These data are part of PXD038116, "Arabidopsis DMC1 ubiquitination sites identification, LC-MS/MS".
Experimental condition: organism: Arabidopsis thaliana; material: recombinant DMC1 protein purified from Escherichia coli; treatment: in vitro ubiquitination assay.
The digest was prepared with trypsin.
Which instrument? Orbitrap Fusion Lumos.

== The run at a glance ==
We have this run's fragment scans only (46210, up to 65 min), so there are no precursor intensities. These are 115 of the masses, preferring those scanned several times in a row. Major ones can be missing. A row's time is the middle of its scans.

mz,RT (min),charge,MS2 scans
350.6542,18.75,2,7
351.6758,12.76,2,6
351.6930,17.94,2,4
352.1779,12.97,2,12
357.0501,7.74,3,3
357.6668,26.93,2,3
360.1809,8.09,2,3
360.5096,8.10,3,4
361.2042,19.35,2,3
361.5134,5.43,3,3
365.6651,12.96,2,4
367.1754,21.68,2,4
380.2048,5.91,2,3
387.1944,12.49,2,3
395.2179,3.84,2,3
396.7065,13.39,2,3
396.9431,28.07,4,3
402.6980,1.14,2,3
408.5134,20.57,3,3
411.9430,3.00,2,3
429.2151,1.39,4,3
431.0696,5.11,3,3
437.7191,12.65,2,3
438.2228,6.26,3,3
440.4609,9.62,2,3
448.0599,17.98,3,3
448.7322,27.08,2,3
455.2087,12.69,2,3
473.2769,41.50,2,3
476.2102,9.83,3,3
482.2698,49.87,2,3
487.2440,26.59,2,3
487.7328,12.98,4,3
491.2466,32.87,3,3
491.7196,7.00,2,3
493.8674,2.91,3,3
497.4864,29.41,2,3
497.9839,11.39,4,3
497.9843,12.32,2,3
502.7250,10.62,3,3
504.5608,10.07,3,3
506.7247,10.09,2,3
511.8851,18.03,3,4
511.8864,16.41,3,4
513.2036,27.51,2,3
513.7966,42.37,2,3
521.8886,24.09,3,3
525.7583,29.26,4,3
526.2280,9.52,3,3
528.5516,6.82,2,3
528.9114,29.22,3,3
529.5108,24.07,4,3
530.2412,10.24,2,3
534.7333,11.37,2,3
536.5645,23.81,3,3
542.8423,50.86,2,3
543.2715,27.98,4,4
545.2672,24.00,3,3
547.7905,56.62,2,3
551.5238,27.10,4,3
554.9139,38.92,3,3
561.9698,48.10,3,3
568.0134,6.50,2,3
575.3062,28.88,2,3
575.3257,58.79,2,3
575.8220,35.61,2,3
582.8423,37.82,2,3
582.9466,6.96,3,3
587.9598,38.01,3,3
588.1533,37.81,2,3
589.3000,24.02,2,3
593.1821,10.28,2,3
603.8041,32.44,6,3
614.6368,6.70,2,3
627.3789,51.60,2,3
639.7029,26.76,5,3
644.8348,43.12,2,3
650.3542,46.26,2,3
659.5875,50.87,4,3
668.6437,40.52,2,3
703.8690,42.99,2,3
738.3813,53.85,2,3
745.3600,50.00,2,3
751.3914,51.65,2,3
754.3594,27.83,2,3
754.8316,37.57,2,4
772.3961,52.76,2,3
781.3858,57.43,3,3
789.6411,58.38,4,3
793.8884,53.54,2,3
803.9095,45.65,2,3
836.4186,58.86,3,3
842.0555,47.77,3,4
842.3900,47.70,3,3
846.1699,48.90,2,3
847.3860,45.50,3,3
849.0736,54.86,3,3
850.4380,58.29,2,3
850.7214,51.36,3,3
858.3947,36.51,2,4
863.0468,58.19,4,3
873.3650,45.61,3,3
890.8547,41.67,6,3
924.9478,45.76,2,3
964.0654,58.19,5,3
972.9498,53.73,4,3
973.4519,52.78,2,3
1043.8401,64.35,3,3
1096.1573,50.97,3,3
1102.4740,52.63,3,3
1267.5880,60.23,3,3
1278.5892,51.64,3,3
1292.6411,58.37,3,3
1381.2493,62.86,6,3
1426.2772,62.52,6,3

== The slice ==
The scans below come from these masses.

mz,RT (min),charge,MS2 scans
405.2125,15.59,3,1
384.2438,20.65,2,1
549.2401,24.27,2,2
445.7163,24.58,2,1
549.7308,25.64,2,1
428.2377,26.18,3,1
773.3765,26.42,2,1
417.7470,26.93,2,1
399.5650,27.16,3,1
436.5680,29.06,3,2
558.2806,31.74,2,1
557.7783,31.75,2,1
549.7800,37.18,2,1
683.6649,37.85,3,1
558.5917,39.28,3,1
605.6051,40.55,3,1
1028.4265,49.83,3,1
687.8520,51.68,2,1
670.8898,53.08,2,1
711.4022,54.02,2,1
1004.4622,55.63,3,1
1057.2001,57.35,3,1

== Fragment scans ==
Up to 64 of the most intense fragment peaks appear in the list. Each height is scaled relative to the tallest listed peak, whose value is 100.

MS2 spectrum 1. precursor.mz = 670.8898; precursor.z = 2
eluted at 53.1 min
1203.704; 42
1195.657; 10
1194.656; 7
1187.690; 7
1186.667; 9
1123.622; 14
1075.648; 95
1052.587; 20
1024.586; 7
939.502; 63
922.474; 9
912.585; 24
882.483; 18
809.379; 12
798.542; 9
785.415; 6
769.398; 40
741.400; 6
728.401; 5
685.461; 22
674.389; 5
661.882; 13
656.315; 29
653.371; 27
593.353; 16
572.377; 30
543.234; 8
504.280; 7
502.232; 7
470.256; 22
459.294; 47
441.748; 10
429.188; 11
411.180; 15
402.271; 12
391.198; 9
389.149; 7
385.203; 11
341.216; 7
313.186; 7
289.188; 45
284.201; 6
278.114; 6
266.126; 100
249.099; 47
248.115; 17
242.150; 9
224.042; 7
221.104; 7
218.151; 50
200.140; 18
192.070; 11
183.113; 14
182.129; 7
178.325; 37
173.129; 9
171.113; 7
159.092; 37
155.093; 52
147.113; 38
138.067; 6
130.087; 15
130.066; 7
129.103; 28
Peak identities: [(266.126, "b2"), (1075.648, "y10"), (939.502, "b8"), (218.151, "y2"), (249.099, "b2-NH3"), (459.294, "y5"), (289.188, "y3"), (1203.704, "y11"), (769.398, "b6"), (147.113, "y1"), (572.377, "y6"), (656.315, "b5"), (129.103, "y1-H2O"), (912.585, "y9"), (470.256, "b8²⁺"), (685.461, "y7"), (1052.587, "b9"), (200.140, "y2-H2O"), (882.483, "b7"), (248.115, "b2-H2O"), (130.087, "y1-NH3"), (411.180, "b3-H2O"), (1123.622, "b10"), (661.882, "precursor-H2O²⁺"), (402.271, "y4"), (429.188, "b3"), (385.203, "b6²⁺"), (1195.657, "b11 13C"), (441.748, "b7²⁺"), (242.150, "GLA internal"), (798.542, "y8"), (1186.667, "y11-NH3"), (922.474, "b8-NH3"), (391.198, "YNL internal"), (543.234, "b4"), (504.280, "YNLL internal"), (1194.656, "b11"), (341.216, "NLL internal"), (313.186, "GLAA internal"), (171.113, "LG internal"), (741.400, "a6"), (278.114, "YN internal")]
Sequences that fit:
* HQYNLLLGLAAK: confident, 99%

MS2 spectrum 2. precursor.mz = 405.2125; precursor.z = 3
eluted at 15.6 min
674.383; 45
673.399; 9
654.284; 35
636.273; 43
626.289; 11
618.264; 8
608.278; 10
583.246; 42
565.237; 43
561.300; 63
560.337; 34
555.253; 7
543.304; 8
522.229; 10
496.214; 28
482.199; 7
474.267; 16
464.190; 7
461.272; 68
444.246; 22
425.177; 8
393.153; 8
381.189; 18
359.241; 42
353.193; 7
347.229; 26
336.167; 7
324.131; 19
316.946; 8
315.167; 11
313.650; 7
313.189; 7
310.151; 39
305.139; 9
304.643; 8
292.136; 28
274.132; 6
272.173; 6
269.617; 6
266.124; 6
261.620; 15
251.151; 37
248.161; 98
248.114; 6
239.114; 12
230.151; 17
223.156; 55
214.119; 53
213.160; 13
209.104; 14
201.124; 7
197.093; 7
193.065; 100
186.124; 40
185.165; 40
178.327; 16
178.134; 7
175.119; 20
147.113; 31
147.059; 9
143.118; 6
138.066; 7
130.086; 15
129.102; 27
Peak identities: [(248.161, "y2"), (461.272, "y4"), (214.119, "VN internal"), (636.273, "b7-H2O"), (565.237, "b6-H2O"), (583.246, "b6"), (186.124, "VN-CO internal"), (310.151, "b3"), (654.284, "b7"), (560.337, "y5"), (147.113, "y1"), (496.214, "b5"), (129.102, "y1-H2O"), (347.229, "y3"), (444.246, "y4-NH3"), (324.131, "HAD internal"), (381.189, "b4"), (230.151, "y2-H2O"), (130.086, "y1-NH3"), (209.104, "HA internal"), (239.114, "TH internal"), (315.167, "NVT internal"), (626.289, "a7"), (425.177, "THAD internal"), (555.253, "a6"), (201.124, "VT internal"), (313.189, "VNV internal"), (353.193, "a4")]
Sequences that fit:
* ATHADSAVNVTK: confident, 99%

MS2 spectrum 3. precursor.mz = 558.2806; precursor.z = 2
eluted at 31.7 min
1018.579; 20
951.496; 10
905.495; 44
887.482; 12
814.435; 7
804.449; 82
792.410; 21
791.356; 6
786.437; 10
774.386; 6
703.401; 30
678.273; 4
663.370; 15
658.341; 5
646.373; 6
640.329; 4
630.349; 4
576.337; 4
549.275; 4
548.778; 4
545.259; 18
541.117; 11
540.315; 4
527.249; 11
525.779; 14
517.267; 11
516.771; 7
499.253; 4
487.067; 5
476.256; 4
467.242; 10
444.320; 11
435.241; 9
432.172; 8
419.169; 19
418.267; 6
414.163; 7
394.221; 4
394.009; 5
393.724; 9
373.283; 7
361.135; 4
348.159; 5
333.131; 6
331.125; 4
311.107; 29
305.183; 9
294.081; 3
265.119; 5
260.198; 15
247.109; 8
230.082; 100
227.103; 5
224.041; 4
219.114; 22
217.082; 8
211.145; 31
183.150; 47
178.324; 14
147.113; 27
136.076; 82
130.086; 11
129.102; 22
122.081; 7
Peak identities: [(804.449, "y7"), (136.076, "immonium Y"), (703.401, "y6"), (311.107, "b2"), (147.113, "y1"), (129.102, "y1-H2O"), (260.198, "y2"), (525.779, "precursor-CH4SO²⁺"), (887.482, "y8-CH4SO"), (130.086, "y1-NH3"), (786.437, "y7-H2O"), (467.242, "y8-H2O²⁺"), (393.724, "y7-H2O²⁺"), (247.109, "b2-CH4SO"), (791.356, "b7-CH4SO"), (348.159, "b3-CH4SO"), (549.275, "precursor-H2O²⁺ 13C"), (548.778, "precursor-H2O²⁺")]
Sequences that fit:
* YM[Oxidation]TSINELK selected as M+1: confident, 99%

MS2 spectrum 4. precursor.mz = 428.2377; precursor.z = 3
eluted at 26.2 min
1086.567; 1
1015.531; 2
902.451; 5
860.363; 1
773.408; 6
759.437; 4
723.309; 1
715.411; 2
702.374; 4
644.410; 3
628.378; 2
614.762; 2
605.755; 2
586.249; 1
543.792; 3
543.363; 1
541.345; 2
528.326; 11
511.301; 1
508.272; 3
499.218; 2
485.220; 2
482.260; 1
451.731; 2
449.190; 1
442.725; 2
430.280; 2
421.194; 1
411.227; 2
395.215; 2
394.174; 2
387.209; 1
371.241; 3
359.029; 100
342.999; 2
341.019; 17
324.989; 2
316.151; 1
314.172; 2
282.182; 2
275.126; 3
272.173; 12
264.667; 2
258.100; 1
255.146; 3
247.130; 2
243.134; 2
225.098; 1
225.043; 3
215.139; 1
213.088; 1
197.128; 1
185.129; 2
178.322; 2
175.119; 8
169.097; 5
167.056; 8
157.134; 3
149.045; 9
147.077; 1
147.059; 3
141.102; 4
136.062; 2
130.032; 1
Peak identities: [(528.326, "y4"), (175.119, "y1"), (773.408, "y6"), (902.451, "y7"), (702.374, "y5"), (508.272, "y8²⁺"), (543.792, "y9²⁺"), (451.731, "y7²⁺"), (395.215, "y10³⁺"), (1015.531, "y8"), (442.725, "y7-H2O²⁺"), (264.667, "y4²⁺"), (1086.567, "y9"), (387.209, "y6²⁺"), (511.301, "y4-NH3"), (197.128, "b2")]
Sequences that fit:
* VPALEAC[Propionamide]PQKR: confident, 99%

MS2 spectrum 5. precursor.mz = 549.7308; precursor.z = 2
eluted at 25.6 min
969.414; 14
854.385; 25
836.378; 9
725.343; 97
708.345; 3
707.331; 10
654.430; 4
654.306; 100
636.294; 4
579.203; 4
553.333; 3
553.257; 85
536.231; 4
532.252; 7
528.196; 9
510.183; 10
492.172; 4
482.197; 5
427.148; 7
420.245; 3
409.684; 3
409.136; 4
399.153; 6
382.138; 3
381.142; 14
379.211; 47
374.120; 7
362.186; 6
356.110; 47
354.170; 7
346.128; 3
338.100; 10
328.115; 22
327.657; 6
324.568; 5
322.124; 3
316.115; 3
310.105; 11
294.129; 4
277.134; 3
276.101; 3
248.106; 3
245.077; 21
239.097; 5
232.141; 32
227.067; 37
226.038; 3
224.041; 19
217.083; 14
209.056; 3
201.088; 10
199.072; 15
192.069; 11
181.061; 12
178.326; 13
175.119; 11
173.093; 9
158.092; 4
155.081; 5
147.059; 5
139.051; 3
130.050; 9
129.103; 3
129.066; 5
Peak identities: [(654.306, "y5"), (725.343, "y6"), (553.257, "y4"), (356.110, "b3-H2O"), (379.211, "y3"), (227.067, "b2-H2O"), (232.141, "y2"), (854.385, "y7"), (245.077, "b2"), (969.414, "y8"), (217.083, "a2"), (175.119, "y1"), (707.331, "y6-H2O"), (201.088, "EA internal"), (173.093, "AT internal"), (836.378, "y7-H2O"), (528.196, "b5-H2O"), (427.148, "b4-H2O"), (354.170, "y6-H2O²⁺"), (374.120, "b3"), (362.186, "y3-NH3"), (327.657, "y5²⁺"), (155.081, "AT-H2O internal"), (536.231, "y4-NH3"), (294.129, "C[Propionamide]F-CO internal"), (636.294, "y5-H2O"), (158.092, "y1-NH3"), (316.115, "N[Deamidated]EA internal"), (248.106, "TC[Propionamide]-CO internal"), (277.134, "y4²⁺"), (346.128, "a3"), (322.124, "C[Propionamide]F internal"), (276.101, "TC[Propionamide] internal")]
Sequences that fit:
* EN[Deamidated]EATC[Propionamide]FGR: confident, 99%

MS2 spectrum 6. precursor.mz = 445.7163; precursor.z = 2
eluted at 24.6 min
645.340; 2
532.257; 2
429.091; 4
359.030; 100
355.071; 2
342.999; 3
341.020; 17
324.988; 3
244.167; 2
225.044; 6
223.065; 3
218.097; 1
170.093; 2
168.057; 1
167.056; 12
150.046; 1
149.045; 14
Peak identities: [(532.257, "y5"), (244.167, "y2"), (645.340, "y6"), (218.097, "a2")]
Sequences that fit:
* NMLGGC[Propionamide]PK: likely, 80%

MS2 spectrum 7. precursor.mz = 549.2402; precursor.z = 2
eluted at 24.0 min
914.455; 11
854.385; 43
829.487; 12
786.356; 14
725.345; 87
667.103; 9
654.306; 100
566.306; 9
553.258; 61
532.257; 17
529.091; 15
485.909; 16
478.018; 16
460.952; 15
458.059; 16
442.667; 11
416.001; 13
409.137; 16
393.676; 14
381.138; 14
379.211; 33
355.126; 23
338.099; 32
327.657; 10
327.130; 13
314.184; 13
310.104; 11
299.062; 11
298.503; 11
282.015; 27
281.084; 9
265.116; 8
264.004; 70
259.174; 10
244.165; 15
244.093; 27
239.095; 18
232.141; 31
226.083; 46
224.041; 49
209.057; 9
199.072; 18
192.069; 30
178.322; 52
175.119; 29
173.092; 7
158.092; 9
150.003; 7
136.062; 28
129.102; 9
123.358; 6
Compared with scan 5, the neutral mass is about 0.98 Da lighter. The peaks in common include scan 5's y1, y2, y3, y4, y5, y5²⁺, y6 and y7. Shifted by that mass: scan 5's b2 to 244.093.
Peak identities: [(654.306, "y5"), (725.345, "y6"), (553.258, "y4"), (226.083, "b2-H2O"), (854.385, "y7"), (379.211, "y3"), (232.141, "y2"), (175.119, "y1"), (244.093, "b2"), (355.126, "b3-H2O"), (327.657, "y5²⁺"), (158.092, "y1-NH3"), (173.092, "AT internal")]
Sequences that fit:
* ENEATC[Propionamide]FGR: confident, 99%

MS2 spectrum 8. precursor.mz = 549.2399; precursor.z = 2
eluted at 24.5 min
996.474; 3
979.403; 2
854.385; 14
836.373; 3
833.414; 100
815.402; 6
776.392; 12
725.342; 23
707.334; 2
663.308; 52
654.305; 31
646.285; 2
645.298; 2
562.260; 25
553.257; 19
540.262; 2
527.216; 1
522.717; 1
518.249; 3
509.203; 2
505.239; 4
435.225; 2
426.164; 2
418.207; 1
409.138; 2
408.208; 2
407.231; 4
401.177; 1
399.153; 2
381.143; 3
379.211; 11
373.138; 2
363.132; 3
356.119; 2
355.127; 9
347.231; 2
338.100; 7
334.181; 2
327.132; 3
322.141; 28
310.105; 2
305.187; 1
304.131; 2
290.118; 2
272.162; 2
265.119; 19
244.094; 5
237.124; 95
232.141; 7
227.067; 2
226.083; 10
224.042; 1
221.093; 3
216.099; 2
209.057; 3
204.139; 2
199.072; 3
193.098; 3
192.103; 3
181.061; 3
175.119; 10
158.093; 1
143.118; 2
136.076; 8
Same precursor as scan 7. The peaks in common include scan 7's b2, y1, y2, y3, y4, y5, y6 and y7.
Peak identities: [(654.305, "y5"), (725.342, "y6"), (553.257, "y4"), (854.385, "y7"), (379.211, "y3"), (175.119, "y1"), (226.083, "b2-H2O"), (355.127, "b3-H2O"), (232.141, "y2"), (244.094, "b2"), (836.373, "y7-H2O"), (216.099, "a2"), (373.138, "b3"), (426.164, "b4-H2O"), (707.334, "y6-H2O"), (227.067, "b2-NH3"), (527.216, "b5-H2O"), (158.093, "y1-NH3")]
Sequences that fit:
* ENEATC[Propionamide]FGR: confident, 99%

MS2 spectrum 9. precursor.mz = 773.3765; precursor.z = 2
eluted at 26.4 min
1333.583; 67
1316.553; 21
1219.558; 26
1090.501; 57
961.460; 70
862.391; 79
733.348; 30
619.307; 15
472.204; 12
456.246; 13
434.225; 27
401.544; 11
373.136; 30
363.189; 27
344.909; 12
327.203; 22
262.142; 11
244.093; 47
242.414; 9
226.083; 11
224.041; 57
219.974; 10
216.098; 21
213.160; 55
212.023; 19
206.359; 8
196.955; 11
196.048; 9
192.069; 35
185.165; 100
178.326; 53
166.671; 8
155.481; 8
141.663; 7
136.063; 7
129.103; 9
Peak identities: [(185.165, "a2"), (862.391, "y8"), (961.460, "y9"), (1333.583, "y12"), (1090.501, "y10"), (213.160, "b2"), (244.093, "NE internal"), (373.136, "NEE internal"), (733.348, "y7"), (363.189, "y3"), (434.225, "y4"), (327.203, "b3"), (216.098, "NE-CO internal"), (1316.553, "y12-NH3"), (619.307, "y6"), (456.246, "b4"), (472.204, "VNEE internal"), (262.142, "y2"), (226.083, "NE-H2O internal"), (129.103, "y1-H2O")]
Sequences that fit:
* LVNEEVENNAATDK: confident, 99%

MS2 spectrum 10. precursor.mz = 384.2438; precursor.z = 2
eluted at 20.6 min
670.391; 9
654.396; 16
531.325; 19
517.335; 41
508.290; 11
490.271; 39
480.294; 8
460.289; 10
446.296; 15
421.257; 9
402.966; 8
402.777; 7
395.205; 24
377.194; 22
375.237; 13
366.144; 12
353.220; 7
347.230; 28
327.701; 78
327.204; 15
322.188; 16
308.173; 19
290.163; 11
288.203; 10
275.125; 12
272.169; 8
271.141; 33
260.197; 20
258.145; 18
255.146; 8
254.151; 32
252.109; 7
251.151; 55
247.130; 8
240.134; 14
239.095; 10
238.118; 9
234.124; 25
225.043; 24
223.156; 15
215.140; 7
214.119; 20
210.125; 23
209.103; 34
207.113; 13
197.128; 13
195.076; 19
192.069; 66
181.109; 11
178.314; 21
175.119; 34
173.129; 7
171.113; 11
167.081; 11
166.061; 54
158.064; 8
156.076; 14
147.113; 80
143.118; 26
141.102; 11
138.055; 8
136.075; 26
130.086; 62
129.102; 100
Peak identities: [(129.102, "y1-H2O"), (147.113, "y1"), (327.701, "y6²⁺"), (130.086, "y1-NH3"), (251.151, "b2"), (517.335, "y5"), (347.230, "y3"), (395.205, "HAVS internal"), (260.197, "y2"), (308.173, "HAV internal"), (258.145, "AVS internal"), (654.396, "y6"), (322.188, "b3"), (446.296, "y4"), (223.156, "a2"), (240.134, "AVS-H2O internal"), (375.237, "precursor-H2O²⁺"), (508.290, "b5"), (421.257, "b4"), (480.294, "a5"), (215.140, "y4-NH3²⁺")]
Sequences that fit:
* IHAVSIK: confident, 99%

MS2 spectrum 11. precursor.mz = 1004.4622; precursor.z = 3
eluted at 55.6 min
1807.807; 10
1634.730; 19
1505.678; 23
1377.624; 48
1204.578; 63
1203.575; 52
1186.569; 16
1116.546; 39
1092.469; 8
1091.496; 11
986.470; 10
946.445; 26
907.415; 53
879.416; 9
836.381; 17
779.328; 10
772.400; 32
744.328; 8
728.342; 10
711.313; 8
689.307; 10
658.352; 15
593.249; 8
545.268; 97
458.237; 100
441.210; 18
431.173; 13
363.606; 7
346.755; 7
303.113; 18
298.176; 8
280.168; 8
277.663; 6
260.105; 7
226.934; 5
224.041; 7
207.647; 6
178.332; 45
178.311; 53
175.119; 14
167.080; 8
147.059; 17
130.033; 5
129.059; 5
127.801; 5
Peak identities: [(458.237, "y4"), (545.268, "y5"), (1204.578, "b10"), (907.415, "b7"), (1203.575, "y11"), (1377.624, "y12"), (1116.546, "y10"), (772.400, "y7"), (946.445, "y8"), (1505.678, "y13"), (1634.730, "b13"), (441.210, "y4-NH3"), (303.113, "C[Propionamide]Q internal"), (836.381, "b6"), (1186.569, "b10-H2O"), (658.352, "y6"), (175.119, "y1"), (431.173, "C[Propionamide]QQ internal"), (1091.496, "b9"), (728.342, "PSIC[Propionamide]QQ internal"), (1807.807, "y15"), (986.470, "b8-H2O"), (689.307, "b5"), (879.416, "a7"), (280.168, "PSI-H2O internal"), (744.328, "y13-H2O²⁺"), (298.176, "PSI internal"), (260.105, "MQ internal")]
Sequences that fit:
* KWDMQFAPSIC[Propionamide]QQC[Propionamide]SIGC[Propionamide]NISPGER: confident, 99%

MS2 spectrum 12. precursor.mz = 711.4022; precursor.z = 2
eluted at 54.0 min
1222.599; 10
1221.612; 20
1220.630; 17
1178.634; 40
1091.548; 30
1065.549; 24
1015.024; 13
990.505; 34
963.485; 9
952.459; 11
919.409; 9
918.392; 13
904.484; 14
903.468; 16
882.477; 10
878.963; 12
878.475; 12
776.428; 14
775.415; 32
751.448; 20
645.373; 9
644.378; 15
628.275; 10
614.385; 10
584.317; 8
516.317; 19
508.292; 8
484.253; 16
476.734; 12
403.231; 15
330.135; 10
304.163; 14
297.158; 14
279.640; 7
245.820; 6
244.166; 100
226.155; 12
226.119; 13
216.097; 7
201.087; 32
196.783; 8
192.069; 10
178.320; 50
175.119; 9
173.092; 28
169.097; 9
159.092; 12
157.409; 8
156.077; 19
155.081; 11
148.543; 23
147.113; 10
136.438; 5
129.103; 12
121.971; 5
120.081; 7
Peak identities: [(244.166, "y2"), (1178.634, "b12"), (1065.549, "b11"), (751.448, "y7"), (297.158, "b4"), (226.119, "b3"), (226.155, "y2-H2O"), (129.103, "y1-H2O"), (476.734, "b10²⁺"), (952.459, "b10"), (147.113, "y1"), (614.385, "y6"), (169.097, "b2"), (120.081, "immonium F")]
Sequences that fit:
* PAGAFNLHGSLLPK: confident, 99%

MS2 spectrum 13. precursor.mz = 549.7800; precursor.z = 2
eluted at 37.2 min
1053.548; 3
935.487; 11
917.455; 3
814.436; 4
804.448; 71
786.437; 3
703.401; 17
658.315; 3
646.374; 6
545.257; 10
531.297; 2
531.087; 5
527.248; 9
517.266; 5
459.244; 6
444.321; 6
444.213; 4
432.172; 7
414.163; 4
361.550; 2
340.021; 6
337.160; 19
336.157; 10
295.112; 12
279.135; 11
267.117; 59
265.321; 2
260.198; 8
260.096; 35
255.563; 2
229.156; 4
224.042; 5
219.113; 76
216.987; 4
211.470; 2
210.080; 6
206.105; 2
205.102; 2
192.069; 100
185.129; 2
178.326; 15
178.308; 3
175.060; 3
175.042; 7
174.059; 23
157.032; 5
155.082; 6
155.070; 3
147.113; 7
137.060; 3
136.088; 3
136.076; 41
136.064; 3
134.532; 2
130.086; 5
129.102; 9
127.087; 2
Peak identities: [(804.448, "y7"), (267.117, "a2"), (136.076, "immonium Y"), (703.401, "y6"), (295.112, "b2"), (935.487, "y8"), (129.102, "y1-H2O"), (260.198, "y2"), (147.113, "y1"), (459.244, "y8-H2O²⁺"), (130.086, "y1-NH3"), (444.213, "SINE internal"), (786.437, "y7-H2O")]
Sequences that fit:
* YMTSINELK: probable, 90%

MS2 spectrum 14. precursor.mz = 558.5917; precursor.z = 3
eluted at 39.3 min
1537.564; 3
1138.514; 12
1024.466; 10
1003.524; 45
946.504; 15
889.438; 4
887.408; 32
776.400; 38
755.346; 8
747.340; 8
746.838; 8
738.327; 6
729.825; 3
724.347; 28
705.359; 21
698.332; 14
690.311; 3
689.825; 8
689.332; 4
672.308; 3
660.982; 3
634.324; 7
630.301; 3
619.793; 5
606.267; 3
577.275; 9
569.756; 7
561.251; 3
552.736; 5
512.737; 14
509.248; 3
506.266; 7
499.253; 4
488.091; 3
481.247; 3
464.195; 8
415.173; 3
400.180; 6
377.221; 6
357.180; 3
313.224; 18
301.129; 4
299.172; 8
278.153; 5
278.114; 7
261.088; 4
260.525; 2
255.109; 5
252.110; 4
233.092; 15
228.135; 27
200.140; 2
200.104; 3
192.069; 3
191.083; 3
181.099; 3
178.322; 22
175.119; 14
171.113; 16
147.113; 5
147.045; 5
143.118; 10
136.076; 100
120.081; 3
Peak identities: [(136.076, "immonium Y"), (887.408, "y6"), (724.347, "y5"), (175.119, "y1"), (698.332, "y11²⁺"), (512.737, "y7²⁺"), (1138.514, "y8"), (1024.466, "y7"), (577.275, "y4"), (755.346, "y12²⁺"), (464.195, "y3"), (747.340, "y12-NH3²⁺ 13C"), (689.825, "y11-NH3²⁺"), (746.838, "y12-NH3²⁺"), (278.114, "b2"), (569.756, "y8²⁺"), (261.088, "b2-NH3"), (689.332, "y11-H2O²⁺"), (252.110, "NH internal"), (301.129, "HY internal"), (120.081, "immonium F"), (561.251, "y8-NH3²⁺"), (415.173, "NHY internal")]
Sequences that fit:
* YNGTVNHYFLC[Propionamide]DR selected as M+1: confident, 99%

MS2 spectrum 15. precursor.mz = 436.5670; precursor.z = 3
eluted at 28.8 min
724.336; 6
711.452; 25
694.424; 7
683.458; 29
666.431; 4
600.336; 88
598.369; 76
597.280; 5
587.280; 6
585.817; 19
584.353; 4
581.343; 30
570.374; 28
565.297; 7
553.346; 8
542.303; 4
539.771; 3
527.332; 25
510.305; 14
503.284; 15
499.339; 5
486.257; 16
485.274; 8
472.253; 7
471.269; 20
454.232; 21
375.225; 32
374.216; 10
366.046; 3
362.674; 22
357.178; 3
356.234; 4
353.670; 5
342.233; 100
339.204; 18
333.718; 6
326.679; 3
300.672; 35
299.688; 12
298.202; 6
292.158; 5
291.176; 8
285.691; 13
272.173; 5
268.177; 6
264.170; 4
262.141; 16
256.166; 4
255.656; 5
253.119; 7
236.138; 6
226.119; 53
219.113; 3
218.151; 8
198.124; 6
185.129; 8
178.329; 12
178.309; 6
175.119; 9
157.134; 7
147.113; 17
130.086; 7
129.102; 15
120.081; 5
Peak identities: [(362.674, "b6²⁺"), (471.269, "y5"), (585.817, "y11²⁺"), (374.216, "y4"), (175.119, "y1"), (236.138, "y5²⁺"), (724.336, "b6"), (353.670, "b6-H2O²⁺"), (542.303, "y10²⁺"), (584.353, "y6")]
Sequences that fit:
* HSLRDDIPGAAR: probable, 90%

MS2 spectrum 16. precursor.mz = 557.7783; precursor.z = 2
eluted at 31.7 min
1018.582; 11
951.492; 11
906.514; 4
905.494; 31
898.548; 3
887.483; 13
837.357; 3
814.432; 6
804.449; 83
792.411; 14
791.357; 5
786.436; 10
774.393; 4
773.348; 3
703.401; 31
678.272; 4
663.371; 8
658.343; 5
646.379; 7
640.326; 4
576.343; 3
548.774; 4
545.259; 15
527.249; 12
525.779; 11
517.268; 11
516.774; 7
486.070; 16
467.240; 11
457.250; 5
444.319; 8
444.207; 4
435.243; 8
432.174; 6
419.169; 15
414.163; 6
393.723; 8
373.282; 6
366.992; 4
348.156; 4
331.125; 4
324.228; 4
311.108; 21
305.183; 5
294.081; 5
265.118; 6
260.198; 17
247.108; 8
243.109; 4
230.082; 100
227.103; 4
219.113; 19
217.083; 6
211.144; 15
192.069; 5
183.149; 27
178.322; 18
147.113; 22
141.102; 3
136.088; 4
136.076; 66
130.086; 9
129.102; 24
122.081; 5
Against scan 13, the neutral mass is about 16.00 Da heavier. The peaks in common include scan 13's y1, y2, y6 and y7. Moved by the same mass: that scan's b2 to 311.108, y8 to 951.492.
Peak identities: [(804.449, "y7"), (136.076, "immonium Y"), (703.401, "y6"), (129.102, "y1-H2O"), (147.113, "y1"), (311.108, "b2"), (260.198, "y2"), (887.483, "y8-CH4SO"), (951.492, "y8"), (525.779, "precursor-CH4SO²⁺"), (467.240, "y8-H2O²⁺"), (786.436, "y7-H2O"), (130.086, "y1-NH3"), (247.108, "b2-CH4SO"), (393.723, "y7-H2O²⁺"), (791.357, "b7-CH4SO"), (548.774, "precursor-H2O²⁺"), (348.156, "b3-CH4SO")]
Sequences that fit:
* YM[Oxidation]TSINELK: probable, 90%

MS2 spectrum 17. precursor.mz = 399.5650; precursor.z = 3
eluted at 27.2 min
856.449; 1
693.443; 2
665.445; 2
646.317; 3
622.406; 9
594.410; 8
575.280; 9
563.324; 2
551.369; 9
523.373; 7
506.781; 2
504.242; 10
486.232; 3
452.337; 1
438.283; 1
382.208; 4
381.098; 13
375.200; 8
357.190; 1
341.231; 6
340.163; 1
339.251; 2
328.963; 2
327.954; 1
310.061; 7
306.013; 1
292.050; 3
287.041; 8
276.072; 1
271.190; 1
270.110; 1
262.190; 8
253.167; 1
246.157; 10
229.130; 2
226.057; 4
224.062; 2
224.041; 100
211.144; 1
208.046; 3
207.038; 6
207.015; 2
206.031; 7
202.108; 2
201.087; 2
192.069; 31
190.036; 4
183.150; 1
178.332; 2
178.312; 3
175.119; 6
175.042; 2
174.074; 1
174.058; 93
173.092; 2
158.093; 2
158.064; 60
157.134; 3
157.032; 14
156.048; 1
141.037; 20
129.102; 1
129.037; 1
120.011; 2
Peak identities: [(246.157, "y2"), (504.242, "y4"), (551.369, "b5"), (575.280, "y5"), (622.406, "b6"), (375.200, "y3"), (594.410, "a6"), (523.373, "a5"), (341.231, "b3"), (175.119, "y1"), (486.232, "y4-H2O"), (157.134, "a2"), (646.317, "y6"), (506.781, "y9²⁺"), (693.443, "b7"), (158.093, "y1-NH3"), (665.445, "a7"), (229.130, "y2-NH3"), (563.324, "y10²⁺"), (856.449, "y8"), (438.283, "b4"), (357.190, "y3-H2O")]
Sequences that fit:
* ALRPLAAEEAR: confident, 99%

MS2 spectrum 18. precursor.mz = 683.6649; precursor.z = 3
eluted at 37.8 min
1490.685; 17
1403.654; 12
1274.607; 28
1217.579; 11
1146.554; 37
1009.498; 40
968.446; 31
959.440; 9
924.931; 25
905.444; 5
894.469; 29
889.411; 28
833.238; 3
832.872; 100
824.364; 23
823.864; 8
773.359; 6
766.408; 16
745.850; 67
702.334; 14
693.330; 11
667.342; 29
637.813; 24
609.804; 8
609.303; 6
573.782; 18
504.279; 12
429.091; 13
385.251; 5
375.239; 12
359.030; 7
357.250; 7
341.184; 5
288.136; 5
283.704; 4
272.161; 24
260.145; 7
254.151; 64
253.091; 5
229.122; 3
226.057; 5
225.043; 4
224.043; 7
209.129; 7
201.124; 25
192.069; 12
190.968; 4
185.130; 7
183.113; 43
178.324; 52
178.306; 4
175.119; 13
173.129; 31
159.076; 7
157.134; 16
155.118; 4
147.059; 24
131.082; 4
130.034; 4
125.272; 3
Peak identities: [(832.872, "y14²⁺"), (745.850, "y13²⁺"), (254.151, "b3-H2O"), (183.113, "b2-H2O"), (1009.498, "y8"), (1146.554, "y9"), (968.446, "y17²⁺"), (173.129, "a2"), (667.342, "y5"), (894.469, "y7"), (889.411, "y15²⁺"), (1274.607, "y11"), (924.931, "y16²⁺"), (201.124, "b2"), (637.813, "y11²⁺"), (272.161, "b3"), (824.364, "y14-NH3²⁺"), (573.782, "y9²⁺"), (1490.685, "y13"), (766.408, "y6"), (157.134, "AL-CO internal"), (702.334, "y12²⁺"), (175.119, "y1"), (1403.654, "y12"), (504.279, "y4"), (375.239, "y3"), (1217.579, "y10"), (693.330, "y12-H2O²⁺"), (959.440, "y17-H2O²⁺"), (609.804, "y10²⁺ 13C"), (823.864, "y14-H2O²⁺"), (185.130, "AL internal"), (357.250, "a4"), (159.076, "SA internal"), (260.145, "LC[Propionamide]-CO internal"), (609.303, "y10²⁺"), (773.359, "b14²⁺"), (385.251, "b4"), (288.136, "LC[Propionamide] internal"), (131.082, "SA-CO internal")]
Sequences that fit:
* LSALC[Propionamide]SEGAHDQVYETVR: confident, 99%

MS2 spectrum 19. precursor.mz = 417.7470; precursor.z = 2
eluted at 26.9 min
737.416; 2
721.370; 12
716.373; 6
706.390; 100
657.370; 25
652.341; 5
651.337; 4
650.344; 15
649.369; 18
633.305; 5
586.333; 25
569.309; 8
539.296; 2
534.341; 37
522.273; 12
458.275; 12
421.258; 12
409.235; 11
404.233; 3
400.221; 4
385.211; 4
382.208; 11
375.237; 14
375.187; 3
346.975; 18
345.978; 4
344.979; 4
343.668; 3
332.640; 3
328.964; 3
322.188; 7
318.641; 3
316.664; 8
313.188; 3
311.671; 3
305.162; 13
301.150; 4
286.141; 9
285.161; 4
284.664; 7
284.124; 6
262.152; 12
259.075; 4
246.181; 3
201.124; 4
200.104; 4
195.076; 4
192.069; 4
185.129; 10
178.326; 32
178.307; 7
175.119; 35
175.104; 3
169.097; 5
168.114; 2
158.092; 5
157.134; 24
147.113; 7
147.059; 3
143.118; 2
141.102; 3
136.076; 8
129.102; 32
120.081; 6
Peak identities: [(706.390, "y6"), (534.341, "y4"), (175.119, "y1"), (649.369, "y5"), (305.162, "y2-NH3"), (421.258, "y3"), (409.235, "precursor-NH3²⁺"), (286.141, "GDL internal"), (322.188, "y2"), (120.081, "immonium F"), (284.124, "b3-NH3"), (158.092, "y1-NH3"), (169.097, "b2-NH3"), (301.150, "b3"), (385.211, "GDLV internal"), (404.233, "y3-NH3"), (168.114, "b2-H2O")]
Sequences that fit:
* KGDLVFR: confident, 99%
Apparently also in the isolation window: LAQM[Oxidation]LSR [z=2] - b2 185.129, y2 262.152, b3 313.188, y3 375.237, y4 522.273, y6 721.370

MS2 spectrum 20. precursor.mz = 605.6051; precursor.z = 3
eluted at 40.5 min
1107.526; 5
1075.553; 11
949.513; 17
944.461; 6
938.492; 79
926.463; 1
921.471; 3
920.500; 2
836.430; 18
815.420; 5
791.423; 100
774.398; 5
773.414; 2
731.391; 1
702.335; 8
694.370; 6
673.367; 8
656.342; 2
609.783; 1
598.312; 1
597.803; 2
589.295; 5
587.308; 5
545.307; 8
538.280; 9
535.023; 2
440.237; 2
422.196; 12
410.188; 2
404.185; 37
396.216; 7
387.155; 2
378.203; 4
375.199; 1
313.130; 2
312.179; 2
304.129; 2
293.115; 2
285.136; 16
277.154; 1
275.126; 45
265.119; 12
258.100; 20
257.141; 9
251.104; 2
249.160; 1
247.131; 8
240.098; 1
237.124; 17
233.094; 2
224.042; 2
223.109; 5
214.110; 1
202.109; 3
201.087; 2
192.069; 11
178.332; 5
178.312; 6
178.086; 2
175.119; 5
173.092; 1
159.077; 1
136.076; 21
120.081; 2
Peak identities: [(136.076, "immonium Y"), (702.335, "y5"), (944.461, "y7"), (1107.526, "y8"), (587.308, "y4"), (175.119, "y1"), (223.109, "a2"), (815.420, "y6"), (233.094, "b2-H2O"), (251.104, "b2"), (312.179, "y2"), (120.081, "immonium F"), (304.129, "b3-H2O"), (440.237, "y3"), (609.783, "y9-NH3²⁺")]
Sequences that fit:
* YSAEEQYEIDFQHR: probable, 90%

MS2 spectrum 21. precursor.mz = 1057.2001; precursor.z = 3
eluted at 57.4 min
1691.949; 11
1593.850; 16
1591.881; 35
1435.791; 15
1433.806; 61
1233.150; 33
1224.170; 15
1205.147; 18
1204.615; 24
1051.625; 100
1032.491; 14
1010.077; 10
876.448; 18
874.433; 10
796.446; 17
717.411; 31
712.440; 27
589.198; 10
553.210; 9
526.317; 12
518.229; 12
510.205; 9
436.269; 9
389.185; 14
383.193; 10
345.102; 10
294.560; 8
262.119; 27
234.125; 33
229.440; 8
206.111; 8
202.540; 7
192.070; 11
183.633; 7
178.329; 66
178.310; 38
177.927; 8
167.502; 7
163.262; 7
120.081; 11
Peak identities: [(1051.625, "y9"), (1433.806, "y13"), (1591.881, "y15"), (234.125, "a2"), (1233.150, "y23²⁺"), (717.411, "y13²⁺"), (262.119, "b2"), (712.440, "y6"), (796.446, "y15²⁺"), (526.317, "y9²⁺"), (120.081, "immonium F"), (589.198, "b5-NH3"), (1010.077, "y19²⁺"), (345.102, "NDD internal"), (383.193, "PVAD internal")]
Sequences that fit:
* NFNDDVGPYEQSLVGTPVADPNKPLEVVR: probable, 90%

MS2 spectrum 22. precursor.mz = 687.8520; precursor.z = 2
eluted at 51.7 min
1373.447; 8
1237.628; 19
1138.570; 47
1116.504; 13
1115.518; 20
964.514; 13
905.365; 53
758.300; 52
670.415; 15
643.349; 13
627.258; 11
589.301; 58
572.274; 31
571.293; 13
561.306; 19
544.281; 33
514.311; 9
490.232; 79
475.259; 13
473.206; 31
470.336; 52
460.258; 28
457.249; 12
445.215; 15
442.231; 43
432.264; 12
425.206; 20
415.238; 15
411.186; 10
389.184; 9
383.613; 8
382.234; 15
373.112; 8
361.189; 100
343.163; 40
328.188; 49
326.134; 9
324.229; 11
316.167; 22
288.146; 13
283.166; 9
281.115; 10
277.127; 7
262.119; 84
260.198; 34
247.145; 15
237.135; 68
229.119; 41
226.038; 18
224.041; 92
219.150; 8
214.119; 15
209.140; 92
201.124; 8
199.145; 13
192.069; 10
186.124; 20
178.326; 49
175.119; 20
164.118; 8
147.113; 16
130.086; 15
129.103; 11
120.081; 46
Peak identities: [(209.140, "a2"), (237.135, "b2"), (905.365, "b7"), (470.336, "y4"), (758.300, "b6"), (1138.570, "y9"), (120.081, "immonium F"), (260.198, "y2"), (1115.518, "b9"), (1237.628, "y10"), (147.113, "y1"), (130.086, "y1-NH3"), (964.514, "y8"), (324.229, "PLL internal"), (129.103, "y1-H2O"), (627.258, "b5"), (411.186, "b3")]
Sequences that fit:
* HVC[Propionamide]SEMFPLLK: confident, 99%

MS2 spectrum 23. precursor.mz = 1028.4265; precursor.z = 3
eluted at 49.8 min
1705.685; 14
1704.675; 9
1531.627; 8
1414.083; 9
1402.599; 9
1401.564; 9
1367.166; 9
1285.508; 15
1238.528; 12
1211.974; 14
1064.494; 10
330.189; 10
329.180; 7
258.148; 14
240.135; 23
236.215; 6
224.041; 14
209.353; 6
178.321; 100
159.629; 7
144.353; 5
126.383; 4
Peak identities: [(240.135, "b3-H2O"), (1705.685, "y13 13C"), (258.148, "b3"), (1238.528, "y10"), (1064.494, "y9"), (1401.564, "y11"), (1704.675, "y13"), (329.180, "b4")]
Sequences that fit:
* ASVAWFYEGC[Propionamide]GHC[Propionamide]EYC[Propionamide]NSGNETLC[Propionamide]R: probable, 90%

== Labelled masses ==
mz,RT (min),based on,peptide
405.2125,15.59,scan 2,ATHADSAVNVTK
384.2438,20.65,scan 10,IHAVSIK
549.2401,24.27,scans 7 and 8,ENEATC[Propionamide]FGR
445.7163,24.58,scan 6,NMLGGC[Propionamide]PK (uncertain)
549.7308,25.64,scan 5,EN[Deamidated]EATC[Propionamide]FGR
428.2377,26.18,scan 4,VPALEAC[Propionamide]PQKR
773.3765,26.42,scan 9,LVNEEVENNAATDK
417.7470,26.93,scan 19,KGDLVFR
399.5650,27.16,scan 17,ALRPLAAEEAR
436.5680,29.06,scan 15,HSLRDDIPGAAR
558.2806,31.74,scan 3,YM[Oxidation]TSINELK selected as M+1
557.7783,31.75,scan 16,YM[Oxidation]TSINELK
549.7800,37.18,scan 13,YMTSINELK
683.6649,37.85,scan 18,LSALC[Propionamide]SEGAHDQVYETVR
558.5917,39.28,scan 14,YNGTVNHYFLC[Propionamide]DR selected as M+1
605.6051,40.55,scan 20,YSAEEQYEIDFQHR
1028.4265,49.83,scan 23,ASVAWFYEGC[Propionamide]GHC[Propionamide]EYC[Propionamide]NSGNETLC[Propionamide]R
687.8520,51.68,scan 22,HVC[Propionamide]SEMFPLLK
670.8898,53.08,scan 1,HQYNLLLGLAAK
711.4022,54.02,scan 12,PAGAFNLHGSLLPK
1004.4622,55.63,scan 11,KWDMQFAPSIC[Propionamide]QQC[Propionamide]SIGC[Propionamide]NISPGER
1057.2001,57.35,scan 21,NFNDDVGPYEQSLVGTPVADPNKPLEVVR